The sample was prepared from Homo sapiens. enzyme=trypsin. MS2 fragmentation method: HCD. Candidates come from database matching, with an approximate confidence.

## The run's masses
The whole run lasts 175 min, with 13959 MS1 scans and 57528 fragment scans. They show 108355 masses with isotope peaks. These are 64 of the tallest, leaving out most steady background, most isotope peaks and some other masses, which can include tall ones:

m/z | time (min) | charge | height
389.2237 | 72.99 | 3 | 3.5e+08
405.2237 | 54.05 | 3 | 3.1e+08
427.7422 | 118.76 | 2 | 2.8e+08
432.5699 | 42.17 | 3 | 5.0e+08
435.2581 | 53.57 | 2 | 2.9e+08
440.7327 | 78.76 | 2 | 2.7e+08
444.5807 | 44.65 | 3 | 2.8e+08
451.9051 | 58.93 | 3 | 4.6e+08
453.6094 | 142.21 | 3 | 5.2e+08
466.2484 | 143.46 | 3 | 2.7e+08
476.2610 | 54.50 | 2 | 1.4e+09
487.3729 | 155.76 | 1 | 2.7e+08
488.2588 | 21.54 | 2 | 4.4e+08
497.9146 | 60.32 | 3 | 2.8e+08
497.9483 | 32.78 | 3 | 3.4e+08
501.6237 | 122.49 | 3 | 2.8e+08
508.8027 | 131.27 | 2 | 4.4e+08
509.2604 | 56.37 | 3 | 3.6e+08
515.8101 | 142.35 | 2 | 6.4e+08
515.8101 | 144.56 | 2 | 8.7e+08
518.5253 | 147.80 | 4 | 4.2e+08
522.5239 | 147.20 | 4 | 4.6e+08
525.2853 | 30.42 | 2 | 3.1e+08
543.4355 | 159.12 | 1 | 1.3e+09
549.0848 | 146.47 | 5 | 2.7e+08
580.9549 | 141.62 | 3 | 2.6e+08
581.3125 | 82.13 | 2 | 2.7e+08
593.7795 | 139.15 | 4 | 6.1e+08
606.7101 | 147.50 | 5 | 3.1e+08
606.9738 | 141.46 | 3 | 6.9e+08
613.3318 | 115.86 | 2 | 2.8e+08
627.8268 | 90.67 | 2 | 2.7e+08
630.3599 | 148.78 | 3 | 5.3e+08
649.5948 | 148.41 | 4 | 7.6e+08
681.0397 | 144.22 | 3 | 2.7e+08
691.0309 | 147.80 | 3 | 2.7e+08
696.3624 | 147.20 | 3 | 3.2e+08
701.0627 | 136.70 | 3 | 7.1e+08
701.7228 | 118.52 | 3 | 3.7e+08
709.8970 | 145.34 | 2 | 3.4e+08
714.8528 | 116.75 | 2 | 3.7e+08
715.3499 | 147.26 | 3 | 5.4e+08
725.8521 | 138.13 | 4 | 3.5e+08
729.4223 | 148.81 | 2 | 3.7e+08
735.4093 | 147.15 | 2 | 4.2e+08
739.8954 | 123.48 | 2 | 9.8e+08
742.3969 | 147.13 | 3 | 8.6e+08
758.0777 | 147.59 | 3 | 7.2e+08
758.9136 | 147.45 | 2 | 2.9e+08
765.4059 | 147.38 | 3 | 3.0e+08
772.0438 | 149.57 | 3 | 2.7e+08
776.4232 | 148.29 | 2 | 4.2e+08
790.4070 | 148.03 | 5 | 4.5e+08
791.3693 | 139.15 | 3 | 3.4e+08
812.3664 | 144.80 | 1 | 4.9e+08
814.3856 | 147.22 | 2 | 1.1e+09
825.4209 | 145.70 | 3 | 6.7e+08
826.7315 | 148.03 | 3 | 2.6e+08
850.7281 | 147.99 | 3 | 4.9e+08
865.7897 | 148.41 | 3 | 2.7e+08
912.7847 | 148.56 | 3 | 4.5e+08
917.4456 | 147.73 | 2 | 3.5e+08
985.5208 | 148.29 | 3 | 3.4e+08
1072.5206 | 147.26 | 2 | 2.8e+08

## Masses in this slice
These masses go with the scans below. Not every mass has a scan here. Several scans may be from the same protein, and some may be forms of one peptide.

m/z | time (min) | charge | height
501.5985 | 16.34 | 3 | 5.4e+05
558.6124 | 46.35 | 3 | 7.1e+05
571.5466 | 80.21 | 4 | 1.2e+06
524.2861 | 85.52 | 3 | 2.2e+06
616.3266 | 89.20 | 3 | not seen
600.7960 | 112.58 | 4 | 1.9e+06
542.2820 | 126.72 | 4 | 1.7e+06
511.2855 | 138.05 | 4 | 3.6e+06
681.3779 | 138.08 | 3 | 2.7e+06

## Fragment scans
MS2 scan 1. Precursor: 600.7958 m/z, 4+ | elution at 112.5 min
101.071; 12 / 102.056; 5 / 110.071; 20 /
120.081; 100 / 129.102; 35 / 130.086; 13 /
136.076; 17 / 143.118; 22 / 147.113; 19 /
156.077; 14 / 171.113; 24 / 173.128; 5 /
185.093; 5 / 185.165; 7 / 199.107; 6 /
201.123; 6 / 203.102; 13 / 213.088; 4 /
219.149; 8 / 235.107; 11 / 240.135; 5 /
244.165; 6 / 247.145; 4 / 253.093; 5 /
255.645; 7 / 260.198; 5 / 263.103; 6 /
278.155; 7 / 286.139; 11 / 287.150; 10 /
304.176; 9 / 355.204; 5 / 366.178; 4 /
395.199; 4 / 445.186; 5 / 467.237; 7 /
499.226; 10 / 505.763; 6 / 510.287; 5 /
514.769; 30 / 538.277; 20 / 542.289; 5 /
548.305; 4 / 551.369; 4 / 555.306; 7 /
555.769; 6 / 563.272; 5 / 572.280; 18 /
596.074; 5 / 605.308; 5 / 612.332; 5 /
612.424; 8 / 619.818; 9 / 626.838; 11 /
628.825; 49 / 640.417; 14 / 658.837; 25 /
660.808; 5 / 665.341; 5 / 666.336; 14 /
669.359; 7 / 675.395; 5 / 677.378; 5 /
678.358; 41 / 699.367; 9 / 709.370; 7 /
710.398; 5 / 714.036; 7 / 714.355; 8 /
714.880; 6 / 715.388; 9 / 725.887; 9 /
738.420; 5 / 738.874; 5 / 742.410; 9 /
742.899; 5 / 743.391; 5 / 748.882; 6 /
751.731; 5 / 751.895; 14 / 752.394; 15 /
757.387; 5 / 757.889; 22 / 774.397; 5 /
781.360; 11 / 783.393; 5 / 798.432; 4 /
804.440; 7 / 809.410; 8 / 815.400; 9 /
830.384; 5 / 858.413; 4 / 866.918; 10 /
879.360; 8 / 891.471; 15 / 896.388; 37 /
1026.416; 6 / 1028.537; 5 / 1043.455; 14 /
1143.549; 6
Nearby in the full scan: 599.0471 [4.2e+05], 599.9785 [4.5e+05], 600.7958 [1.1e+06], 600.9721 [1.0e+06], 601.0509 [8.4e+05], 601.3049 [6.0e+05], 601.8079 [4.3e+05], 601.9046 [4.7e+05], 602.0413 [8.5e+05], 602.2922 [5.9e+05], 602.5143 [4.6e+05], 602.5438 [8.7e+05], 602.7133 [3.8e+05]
Peptide candidates:
#1 FRYAQDDFVLDHSEC[Carbamidomethyl]RVLK picked at isotope +2	99%
Protein: Serine/threonine-protein kinase DCLK2 (DCLK2, Q8N568)
Annotated peaks: Imm-F at 120.081, y10²⁺ at 628.825, y11²⁺ at 678.358, b7 at 896.388, y1-H2O at 129.102, y8²⁺ at 514.769, Imm-H at 110.071, b4 at 538.277, y1 at 147.113, y9²⁺ at 572.280, Imm-Y at 136.076, y12²⁺ iso1 at 752.394, y7 at 891.471, y12²⁺ at 751.895, b8 at 1043.455, b5 at 666.336, y1-NH3 at 130.086, Imm-Q at 101.071, internal YA at 235.107, b6 at 781.360, b2-NH3 at 287.150, y14²⁺ at 866.918, b2 at 304.176, y10-H2O²⁺ at 619.818, b7-NH3 at 879.360, internal FV-CO at 219.149, y13²⁺ at 809.410, y11-H2O²⁺ at 669.359, b3 at 467.237, y6 at 804.440, y8-H2O²⁺ at 505.763, y9 at 1143.549, internal DF at 263.103, y9-H2O²⁺ at 563.272, y5 at 675.395, y8 at 1028.537, internal DH at 253.093, Imm-E at 102.056, y2 at 260.198, y14-NH3²⁺ at 858.413, internal LDH at 366.178, internal FV at 247.145

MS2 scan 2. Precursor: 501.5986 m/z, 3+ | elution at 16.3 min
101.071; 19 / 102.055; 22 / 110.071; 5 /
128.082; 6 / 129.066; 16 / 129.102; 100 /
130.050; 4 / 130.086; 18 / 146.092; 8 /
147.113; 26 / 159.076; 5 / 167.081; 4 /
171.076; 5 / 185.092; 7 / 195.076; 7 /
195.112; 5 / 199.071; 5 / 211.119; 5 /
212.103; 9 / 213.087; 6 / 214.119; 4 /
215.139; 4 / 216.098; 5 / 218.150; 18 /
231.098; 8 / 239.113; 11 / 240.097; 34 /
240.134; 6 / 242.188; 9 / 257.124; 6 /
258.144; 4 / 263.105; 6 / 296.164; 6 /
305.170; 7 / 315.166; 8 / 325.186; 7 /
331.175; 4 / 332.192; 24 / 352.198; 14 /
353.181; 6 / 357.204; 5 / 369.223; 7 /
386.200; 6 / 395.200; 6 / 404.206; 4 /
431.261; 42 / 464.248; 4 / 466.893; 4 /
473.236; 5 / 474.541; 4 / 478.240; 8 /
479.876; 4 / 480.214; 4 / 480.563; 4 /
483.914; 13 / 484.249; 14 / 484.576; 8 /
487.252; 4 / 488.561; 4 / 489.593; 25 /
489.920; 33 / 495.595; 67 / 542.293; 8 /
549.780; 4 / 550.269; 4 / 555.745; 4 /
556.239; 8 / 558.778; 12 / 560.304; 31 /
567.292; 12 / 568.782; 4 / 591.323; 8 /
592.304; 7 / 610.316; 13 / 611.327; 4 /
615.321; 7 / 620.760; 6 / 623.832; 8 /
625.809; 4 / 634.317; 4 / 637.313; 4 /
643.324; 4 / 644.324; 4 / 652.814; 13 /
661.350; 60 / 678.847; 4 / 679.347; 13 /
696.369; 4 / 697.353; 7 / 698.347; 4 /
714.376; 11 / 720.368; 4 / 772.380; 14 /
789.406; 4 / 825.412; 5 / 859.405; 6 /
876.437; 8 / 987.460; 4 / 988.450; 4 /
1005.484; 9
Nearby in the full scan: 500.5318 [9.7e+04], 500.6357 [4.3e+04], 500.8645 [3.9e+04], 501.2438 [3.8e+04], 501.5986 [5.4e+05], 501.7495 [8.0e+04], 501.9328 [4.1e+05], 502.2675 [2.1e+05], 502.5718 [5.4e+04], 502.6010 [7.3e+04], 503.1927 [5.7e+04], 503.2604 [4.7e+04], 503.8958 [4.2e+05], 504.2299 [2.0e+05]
Peptide candidates:
#1 QQLKESQTEVNAK	99%
Protein: Leucine zipper putative tumor suppressor 1 (LZTS1, Q9Y250)
Annotated peaks: y1-H2O at 129.102, precursor-H2O³⁺ at 495.595, y6 at 661.350, y4 at 431.261, b2-NH3 at 240.097, y5 at 560.304, y1 at 147.113, y3 at 332.192, Imm-E at 102.055, a1 at 101.071, y1-NH3 at 130.086, y2 at 218.150, b3-H2O at 352.198, y7-NH3 at 772.380, b5-NH3 at 610.316, y12-NH3²⁺ at 679.347, y10²⁺ at 567.292, y10-NH3²⁺ at 558.778, b6 at 714.376, b2-H2O at 239.113, internal LK at 242.188, y9 at 1005.484, y11²⁺ at 623.832, y3-NH3 at 315.166, internal TE at 231.098, y8 at 876.437, y5-H2O at 542.293, b6-NH3 at 697.353, b5-H2O²⁺ at 305.170, y11-NH3²⁺ at 615.321, internal KE-H2O at 240.134, y7-H2O²⁺ at 386.200, b3-NH3 at 353.181, b2 at 257.124, internal TE-H2O at 213.087, internal SQ at 216.098, internal KESQ at 473.236, b7-NH3 at 825.412, b11-H2O²⁺ at 634.317, b12²⁺ at 678.847, internal KE at 258.144, y6-NH3 at 644.324, y7 at 789.406, y6²⁺ at 331.175, b11²⁺ at 643.324, internal VN at 214.119, b6-H2O at 696.369, y9-NH3 at 988.450

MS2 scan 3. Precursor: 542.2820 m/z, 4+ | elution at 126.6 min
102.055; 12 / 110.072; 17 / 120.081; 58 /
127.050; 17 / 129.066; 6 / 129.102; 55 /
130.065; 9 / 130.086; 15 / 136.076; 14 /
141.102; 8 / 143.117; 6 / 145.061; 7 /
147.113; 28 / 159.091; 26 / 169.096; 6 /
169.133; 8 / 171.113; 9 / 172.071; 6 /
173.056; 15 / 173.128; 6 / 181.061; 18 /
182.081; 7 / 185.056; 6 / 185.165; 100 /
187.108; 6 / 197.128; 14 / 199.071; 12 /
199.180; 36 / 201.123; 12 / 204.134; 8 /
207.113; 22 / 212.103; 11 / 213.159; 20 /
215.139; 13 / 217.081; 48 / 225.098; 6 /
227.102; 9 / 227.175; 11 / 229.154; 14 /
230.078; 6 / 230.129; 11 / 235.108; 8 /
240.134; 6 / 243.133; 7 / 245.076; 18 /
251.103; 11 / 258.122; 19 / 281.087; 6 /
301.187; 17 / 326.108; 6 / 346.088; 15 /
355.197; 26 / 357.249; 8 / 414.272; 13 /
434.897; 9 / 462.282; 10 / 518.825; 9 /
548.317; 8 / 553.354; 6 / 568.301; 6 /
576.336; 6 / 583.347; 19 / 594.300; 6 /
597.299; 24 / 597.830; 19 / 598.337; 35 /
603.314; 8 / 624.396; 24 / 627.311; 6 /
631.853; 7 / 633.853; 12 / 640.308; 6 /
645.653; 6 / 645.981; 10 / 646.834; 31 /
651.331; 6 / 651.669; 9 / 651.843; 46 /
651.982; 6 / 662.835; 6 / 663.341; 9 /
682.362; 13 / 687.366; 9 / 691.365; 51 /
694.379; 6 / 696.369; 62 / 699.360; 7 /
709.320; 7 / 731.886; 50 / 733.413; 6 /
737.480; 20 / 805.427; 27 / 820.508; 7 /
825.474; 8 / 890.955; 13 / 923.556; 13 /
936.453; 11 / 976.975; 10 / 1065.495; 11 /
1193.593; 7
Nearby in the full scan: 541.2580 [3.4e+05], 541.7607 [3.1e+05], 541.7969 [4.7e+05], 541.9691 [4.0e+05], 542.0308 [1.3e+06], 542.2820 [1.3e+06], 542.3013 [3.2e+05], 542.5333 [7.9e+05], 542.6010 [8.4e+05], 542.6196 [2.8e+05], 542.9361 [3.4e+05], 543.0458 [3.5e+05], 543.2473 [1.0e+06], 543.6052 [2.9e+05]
Peptide candidates:
#1 VIGDGNFAVVKEC[Carbamidomethyl]IDRSTGK picked at isotope +1	99%
Protein: Serine/threonine-protein kinase DCLK2 (DCLK2, Q8N568)
Annotated peaks: a2 at 185.165, y12²⁺ at 696.369, Imm-F at 120.081, y1-H2O at 129.102, y13²⁺ at 731.886, y11²⁺ at 646.834, y1 at 147.113, y14²⁺ at 805.427, y10²⁺ at 597.299, b2 at 213.159, y1-NH3 at 130.086, y16²⁺ at 890.955, Imm-E at 102.055, y9 at 1065.495, y8 at 936.453, y18²⁺ at 976.975, y6 at 663.341, y12-H2O²⁺ at 687.366, y5 at 548.317, y2 at 204.134, y10 at 1193.593, internal GDG at 230.078, y16³⁺ at 594.300, y2-NH3 at 187.108

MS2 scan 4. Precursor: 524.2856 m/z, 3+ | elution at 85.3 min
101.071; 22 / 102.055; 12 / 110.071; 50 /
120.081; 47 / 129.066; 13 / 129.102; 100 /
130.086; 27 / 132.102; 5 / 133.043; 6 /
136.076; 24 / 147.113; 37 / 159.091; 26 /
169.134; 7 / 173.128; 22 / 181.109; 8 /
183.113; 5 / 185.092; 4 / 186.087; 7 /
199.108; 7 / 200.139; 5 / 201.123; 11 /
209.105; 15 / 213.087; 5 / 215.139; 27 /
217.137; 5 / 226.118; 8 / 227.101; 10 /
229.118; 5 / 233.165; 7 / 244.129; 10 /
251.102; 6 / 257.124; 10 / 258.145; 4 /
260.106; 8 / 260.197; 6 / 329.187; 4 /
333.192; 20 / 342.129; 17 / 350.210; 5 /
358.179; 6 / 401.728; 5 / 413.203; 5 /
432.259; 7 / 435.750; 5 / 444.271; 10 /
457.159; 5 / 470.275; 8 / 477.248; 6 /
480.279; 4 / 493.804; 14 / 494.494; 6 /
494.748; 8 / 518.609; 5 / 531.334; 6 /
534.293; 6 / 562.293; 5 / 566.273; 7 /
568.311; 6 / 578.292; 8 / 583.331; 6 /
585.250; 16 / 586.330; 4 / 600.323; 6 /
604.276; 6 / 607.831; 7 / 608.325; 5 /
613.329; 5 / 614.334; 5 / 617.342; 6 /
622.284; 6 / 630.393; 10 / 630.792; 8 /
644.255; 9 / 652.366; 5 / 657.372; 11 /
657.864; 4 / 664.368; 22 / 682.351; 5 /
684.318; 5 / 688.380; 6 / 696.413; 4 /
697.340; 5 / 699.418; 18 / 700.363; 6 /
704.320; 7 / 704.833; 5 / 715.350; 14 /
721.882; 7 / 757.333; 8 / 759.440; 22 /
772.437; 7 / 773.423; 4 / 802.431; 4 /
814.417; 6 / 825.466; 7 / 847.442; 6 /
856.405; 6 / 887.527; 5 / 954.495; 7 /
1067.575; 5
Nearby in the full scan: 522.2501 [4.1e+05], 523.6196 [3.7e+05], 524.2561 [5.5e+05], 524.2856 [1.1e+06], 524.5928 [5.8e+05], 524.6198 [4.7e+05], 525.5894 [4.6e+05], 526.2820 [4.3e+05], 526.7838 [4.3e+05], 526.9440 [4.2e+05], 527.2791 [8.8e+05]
Peptide candidates:
#1 KDPEDVKEVVVWK	99%
Protein: Sorting nexin-15 (SNX15, Q9NRS6)
Annotated peaks: y1-H2O at 129.102, y1 at 147.113, y1-NH3 at 130.086, Imm-W at 159.091, y6 at 759.440, y11²⁺ at 664.368, y2 at 333.192, internal DPE at 342.129, b5 at 585.250, y8²⁺ at 493.804, Imm-E at 102.055, y5 at 630.393, b2-NH3 at 227.101, b2 at 244.129, y7²⁺ at 444.271, b2-H2O at 226.118, y12²⁺ at 721.882, y3 at 432.259, y4 at 531.334, y7 at 887.527, precursor-NH3³⁺ at 518.609, internal DPED at 457.159, b6 at 684.318
Another precursor seems to contribute: HAFGC[Carbamidomethyl]ALVHTSGWK/3 at m/z 524.26, with b2 at 209.105, y4 at 477.248, y5 at 578.292, y6 at 715.350, y7 at 814.417

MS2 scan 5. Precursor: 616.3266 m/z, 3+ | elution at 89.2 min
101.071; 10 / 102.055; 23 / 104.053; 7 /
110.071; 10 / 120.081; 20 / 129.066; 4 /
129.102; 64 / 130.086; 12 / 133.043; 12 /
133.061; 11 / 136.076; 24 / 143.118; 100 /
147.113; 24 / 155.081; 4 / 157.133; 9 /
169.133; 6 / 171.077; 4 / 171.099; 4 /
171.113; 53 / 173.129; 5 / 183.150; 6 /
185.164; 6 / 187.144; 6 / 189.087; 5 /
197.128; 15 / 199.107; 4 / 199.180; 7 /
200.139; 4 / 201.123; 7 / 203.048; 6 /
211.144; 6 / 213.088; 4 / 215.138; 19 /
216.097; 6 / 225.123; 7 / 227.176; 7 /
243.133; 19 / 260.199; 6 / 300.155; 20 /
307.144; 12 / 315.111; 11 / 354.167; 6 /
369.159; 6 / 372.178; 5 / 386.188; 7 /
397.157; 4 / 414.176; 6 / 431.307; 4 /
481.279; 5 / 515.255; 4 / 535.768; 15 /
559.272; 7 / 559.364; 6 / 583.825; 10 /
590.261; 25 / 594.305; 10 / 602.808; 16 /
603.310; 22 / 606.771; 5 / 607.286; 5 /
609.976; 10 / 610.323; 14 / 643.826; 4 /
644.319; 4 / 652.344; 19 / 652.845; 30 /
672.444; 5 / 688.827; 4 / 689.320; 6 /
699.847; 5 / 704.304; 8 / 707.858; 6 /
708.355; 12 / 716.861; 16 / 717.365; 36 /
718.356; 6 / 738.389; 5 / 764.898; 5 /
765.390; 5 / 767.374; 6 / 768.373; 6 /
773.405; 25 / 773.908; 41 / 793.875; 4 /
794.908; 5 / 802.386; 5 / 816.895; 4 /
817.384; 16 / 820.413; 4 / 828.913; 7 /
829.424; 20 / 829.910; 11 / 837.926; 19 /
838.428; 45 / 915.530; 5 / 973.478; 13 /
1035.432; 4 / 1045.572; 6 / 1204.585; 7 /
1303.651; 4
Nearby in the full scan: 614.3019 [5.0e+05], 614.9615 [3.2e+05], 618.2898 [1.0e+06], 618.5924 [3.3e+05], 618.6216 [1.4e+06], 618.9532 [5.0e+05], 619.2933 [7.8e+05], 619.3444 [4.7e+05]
Peptide candidates:
#1 GLELEVC[Carbamidomethyl]ENELQRKK picked at isotope +2	99%
Protein: Leucine zipper putative tumor suppressor 1 (LZTS1, Q9Y250)
Annotated peaks: a2 at 143.118, y1-H2O at 129.102, b2 at 171.113, y13²⁺ iso1 at 838.428, y12²⁺ iso1 at 773.908, y11²⁺ iso1 at 717.365, y10²⁺ iso1 at 652.845, y12²⁺ at 773.405, y1 at 147.113, Imm-E at 102.055, y9²⁺ iso1 at 603.310, b3 at 300.155, y10²⁺ at 652.344, y13²⁺ at 837.926, y9²⁺ at 602.808, y11²⁺ at 716.861, y1-NH3 at 130.086, Imm-C(cam) at 133.043, y11-NH3²⁺ at 708.355, Imm-Q at 101.071, precursor-NH3³⁺ at 609.976, y13-H2O²⁺ at 828.913, internal ELE-H2O at 354.167, y11-H2O²⁺ at 707.858, y4 at 559.364, y7 at 915.530, internal ELE at 372.178, y12-NH3²⁺ at 764.898, y5 at 672.444, y3 at 431.307, y10-NH3²⁺ at 643.826

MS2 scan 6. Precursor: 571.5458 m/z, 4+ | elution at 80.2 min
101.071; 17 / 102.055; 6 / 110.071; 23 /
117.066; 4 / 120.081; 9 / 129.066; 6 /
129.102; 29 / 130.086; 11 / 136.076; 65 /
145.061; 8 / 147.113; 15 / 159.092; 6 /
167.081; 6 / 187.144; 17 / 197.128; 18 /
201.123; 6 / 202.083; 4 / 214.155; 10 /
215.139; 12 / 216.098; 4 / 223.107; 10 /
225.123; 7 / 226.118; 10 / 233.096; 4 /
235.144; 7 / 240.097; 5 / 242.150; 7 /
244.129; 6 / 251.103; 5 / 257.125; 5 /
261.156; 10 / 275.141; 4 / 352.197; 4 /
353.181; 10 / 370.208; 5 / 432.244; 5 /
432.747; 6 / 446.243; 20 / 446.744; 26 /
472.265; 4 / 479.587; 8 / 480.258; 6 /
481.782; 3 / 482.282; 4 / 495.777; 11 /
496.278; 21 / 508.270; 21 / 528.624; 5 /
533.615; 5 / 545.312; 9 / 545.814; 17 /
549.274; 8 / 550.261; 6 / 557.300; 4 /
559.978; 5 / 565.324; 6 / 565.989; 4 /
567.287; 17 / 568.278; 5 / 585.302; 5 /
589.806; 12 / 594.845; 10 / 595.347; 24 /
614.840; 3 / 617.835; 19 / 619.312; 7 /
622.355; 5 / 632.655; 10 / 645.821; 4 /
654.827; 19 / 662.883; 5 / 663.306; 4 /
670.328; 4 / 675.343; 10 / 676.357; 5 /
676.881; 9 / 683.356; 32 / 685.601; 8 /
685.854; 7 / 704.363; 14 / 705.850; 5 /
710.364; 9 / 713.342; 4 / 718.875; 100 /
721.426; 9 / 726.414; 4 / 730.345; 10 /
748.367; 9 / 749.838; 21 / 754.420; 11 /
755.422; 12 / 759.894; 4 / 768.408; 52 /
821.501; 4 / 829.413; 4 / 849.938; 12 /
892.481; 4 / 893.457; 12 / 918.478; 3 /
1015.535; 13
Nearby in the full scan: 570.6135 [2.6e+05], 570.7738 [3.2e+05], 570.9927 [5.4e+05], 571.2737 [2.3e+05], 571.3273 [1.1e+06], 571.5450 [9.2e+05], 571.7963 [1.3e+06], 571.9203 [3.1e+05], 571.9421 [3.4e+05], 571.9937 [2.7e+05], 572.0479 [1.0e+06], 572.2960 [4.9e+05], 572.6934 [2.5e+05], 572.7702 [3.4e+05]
Peptide candidates:
#1 QLQQSYVAMYQRNQRLEK	99%
Protein: Leucine zipper putative tumor suppressor 1 (LZTS1, Q9Y250)
Annotated peaks: y11²⁺ at 718.875, Imm-Y at 136.076, y12²⁺ at 768.408, y10²⁺ at 683.356, y1-H2O at 129.102, y9²⁺ at 617.835, a1 at 101.071, precursor-NH3⁴⁺ at 567.287, y1 at 147.113, y13²⁺ at 849.938, y14²⁺ at 893.457, y1-NH3 at 130.086, b3-NH3 at 353.181, a2 at 214.155, b6-H2O at 730.345, internal SY-CO at 223.107, b6 at 748.367, y11-NH3²⁺ at 710.364, y11³⁺ at 479.587, b2 at 242.150, b2-NH3 at 225.123, b4-H2O at 480.258, Imm-E at 102.055, b3 at 370.208, b5 at 585.302, internal QQ at 257.125, internal SY at 251.103, b7-H2O at 829.413, a5 at 557.300, y12-NH3²⁺ at 759.894, b3-H2O at 352.197, internal QS at 216.098

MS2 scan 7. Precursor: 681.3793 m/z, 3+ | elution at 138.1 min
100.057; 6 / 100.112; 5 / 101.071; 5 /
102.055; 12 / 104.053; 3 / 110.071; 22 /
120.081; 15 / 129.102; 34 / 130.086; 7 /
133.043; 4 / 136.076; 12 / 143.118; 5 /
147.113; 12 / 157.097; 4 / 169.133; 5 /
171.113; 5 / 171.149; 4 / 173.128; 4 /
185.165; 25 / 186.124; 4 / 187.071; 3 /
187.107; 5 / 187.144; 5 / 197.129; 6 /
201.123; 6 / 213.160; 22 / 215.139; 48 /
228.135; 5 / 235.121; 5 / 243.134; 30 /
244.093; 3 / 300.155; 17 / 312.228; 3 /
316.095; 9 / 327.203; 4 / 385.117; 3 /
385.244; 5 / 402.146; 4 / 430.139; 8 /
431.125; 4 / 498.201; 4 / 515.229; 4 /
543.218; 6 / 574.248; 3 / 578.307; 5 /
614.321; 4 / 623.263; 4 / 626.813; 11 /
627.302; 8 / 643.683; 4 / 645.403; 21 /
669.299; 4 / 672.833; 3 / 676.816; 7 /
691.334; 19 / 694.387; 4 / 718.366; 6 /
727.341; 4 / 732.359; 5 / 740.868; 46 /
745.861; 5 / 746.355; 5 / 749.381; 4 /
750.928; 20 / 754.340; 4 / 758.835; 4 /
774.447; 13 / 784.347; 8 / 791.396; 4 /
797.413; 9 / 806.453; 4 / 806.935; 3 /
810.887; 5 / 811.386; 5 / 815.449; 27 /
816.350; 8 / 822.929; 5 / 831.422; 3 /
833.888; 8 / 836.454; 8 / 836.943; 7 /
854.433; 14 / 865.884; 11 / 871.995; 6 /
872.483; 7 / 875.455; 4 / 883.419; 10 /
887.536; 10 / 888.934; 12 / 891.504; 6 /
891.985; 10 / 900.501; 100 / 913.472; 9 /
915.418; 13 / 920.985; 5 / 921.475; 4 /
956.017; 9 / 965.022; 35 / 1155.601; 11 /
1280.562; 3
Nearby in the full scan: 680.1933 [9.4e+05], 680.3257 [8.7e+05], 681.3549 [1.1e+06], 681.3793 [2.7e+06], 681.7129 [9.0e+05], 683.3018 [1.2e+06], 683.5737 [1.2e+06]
Peptide candidates:
#1 LEGLELRTQDLEGALRTK	99%
Protein: Leucine zipper putative tumor suppressor 1 (LZTS1, Q9Y250)
Annotated peaks: y16²⁺ at 900.501, a2 at 215.139, y17²⁺ at 965.022, y1-H2O at 129.102, b2 at 243.134, y14²⁺ at 815.449, y6 at 645.403, y13²⁺ at 750.928, b3 at 300.155, y7 at 774.447, y1 at 147.113, Imm-E at 102.055, b10 at 1155.601, y16-NH3²⁺ at 891.985, y8 at 887.536, y17-H2O²⁺ at 956.017, y1-NH3 at 130.086, y16-H2O²⁺ at 891.504, y15²⁺ at 871.995, internal GL-CO at 143.118, b10²⁺ at 578.307, internal GL at 171.113, Imm-Q at 101.071, y12²⁺ at 694.387, y17³⁺ at 643.683, y14-NH3²⁺ at 806.935, internal QD at 244.093, internal EG at 187.071

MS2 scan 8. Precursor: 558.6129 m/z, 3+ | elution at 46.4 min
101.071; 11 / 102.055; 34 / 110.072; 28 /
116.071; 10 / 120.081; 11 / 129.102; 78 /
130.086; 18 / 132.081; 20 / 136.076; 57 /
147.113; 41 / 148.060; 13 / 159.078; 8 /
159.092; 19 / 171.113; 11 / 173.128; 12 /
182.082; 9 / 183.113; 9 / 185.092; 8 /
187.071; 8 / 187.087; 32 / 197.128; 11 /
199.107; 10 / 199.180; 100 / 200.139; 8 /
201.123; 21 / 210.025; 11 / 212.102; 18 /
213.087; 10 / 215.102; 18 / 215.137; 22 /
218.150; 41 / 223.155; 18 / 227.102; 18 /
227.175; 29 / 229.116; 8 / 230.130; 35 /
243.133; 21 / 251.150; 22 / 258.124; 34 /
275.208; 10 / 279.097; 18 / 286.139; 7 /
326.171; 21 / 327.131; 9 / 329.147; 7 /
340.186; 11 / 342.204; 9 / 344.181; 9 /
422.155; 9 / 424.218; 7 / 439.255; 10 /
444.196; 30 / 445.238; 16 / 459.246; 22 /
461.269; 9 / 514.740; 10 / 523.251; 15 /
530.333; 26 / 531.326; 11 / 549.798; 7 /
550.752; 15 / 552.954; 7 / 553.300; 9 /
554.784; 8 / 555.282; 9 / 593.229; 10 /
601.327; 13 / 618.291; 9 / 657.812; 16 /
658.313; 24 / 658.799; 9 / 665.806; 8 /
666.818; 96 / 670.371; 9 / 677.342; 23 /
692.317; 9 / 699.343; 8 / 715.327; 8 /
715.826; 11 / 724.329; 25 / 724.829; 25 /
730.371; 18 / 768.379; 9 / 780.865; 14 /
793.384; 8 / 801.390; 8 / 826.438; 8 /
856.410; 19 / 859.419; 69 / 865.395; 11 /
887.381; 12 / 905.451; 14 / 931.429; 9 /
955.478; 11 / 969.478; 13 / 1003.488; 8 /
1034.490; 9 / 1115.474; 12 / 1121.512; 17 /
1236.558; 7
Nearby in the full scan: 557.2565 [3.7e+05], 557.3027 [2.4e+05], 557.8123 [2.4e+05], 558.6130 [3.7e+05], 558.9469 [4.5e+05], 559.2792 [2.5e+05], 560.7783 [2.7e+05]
Peptide candidates:
#1 LLDPNSEEVSEKDAK	99%
Protein: SWI/SNF-related matrix-associated actin-dependent regulator of chromatin subfamily A member 2 (SMARCA2, P51531)
Annotated peaks: a2 at 199.180, y12²⁺ at 666.818, y1-H2O at 129.102, y1 at 147.113, y2 at 218.150, Imm-E at 102.055, b2 at 227.175, y13²⁺ at 724.329, y13²⁺ iso1 at 724.829, y12-NH3²⁺ at 658.313, y6 at 677.342, internal LDP at 326.171, y2-NH3 at 201.123, y1-NH3 at 130.086, y10 at 1121.512, y12-H2O²⁺ at 657.812, y8 at 905.451, y14²⁺ at 780.865, y13-NH3²⁺ at 715.826, b4 at 439.255, y4 at 461.269, b5 at 553.300, internal DPN at 327.131, y9 at 1034.490, y11²⁺ at 618.291, b3 at 342.204, y13-H2O²⁺ at 715.327, y2-H2O at 200.139

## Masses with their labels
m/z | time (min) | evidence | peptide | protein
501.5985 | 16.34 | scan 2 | QQLKESQTEVNAK | LZTS1
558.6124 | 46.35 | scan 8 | LLDPNSEEVSEKDAK | SMARCA2
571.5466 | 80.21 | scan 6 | QLQQSYVAMYQRNQRLEK | LZTS1
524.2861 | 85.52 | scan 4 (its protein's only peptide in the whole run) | KDPEDVKEVVVWK | SNX15 (rests on one peptide)
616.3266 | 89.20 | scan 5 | GLELEVC[Carbamidomethyl]ENELQRKK picked at isotope +2 | LZTS1
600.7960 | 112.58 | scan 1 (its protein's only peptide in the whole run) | FRYAQDDFVLDHSEC[Carbamidomethyl]RVLK picked at isotope +2 | DCLK2 (rests on one peptide)
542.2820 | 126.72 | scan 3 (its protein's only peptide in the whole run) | VIGDGNFAVVKEC[Carbamidomethyl]IDRSTGK picked at isotope +1 | DCLK2 (rests on one peptide)
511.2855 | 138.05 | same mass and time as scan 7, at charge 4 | LEGLELRTQDLEGALRTK | LZTS1
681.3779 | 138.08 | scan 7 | LEGLELRTQDLEGALRTK | LZTS1

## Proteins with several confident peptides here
- Scans 1 and 3: 2 peptides of Serine/threonine-protein kinase DCLK2 (DCLK2, Q8N568). These scans cover residues 274-292 and 399-418 of its 766 residues.
- Scans 2, 5, 6 and 7: 4 peptides of Leucine zipper putative tumor suppressor 1 (LZTS1, Q9Y250). These scans cover residues 396-408, 426-458 and 545-562 of its 596 residues.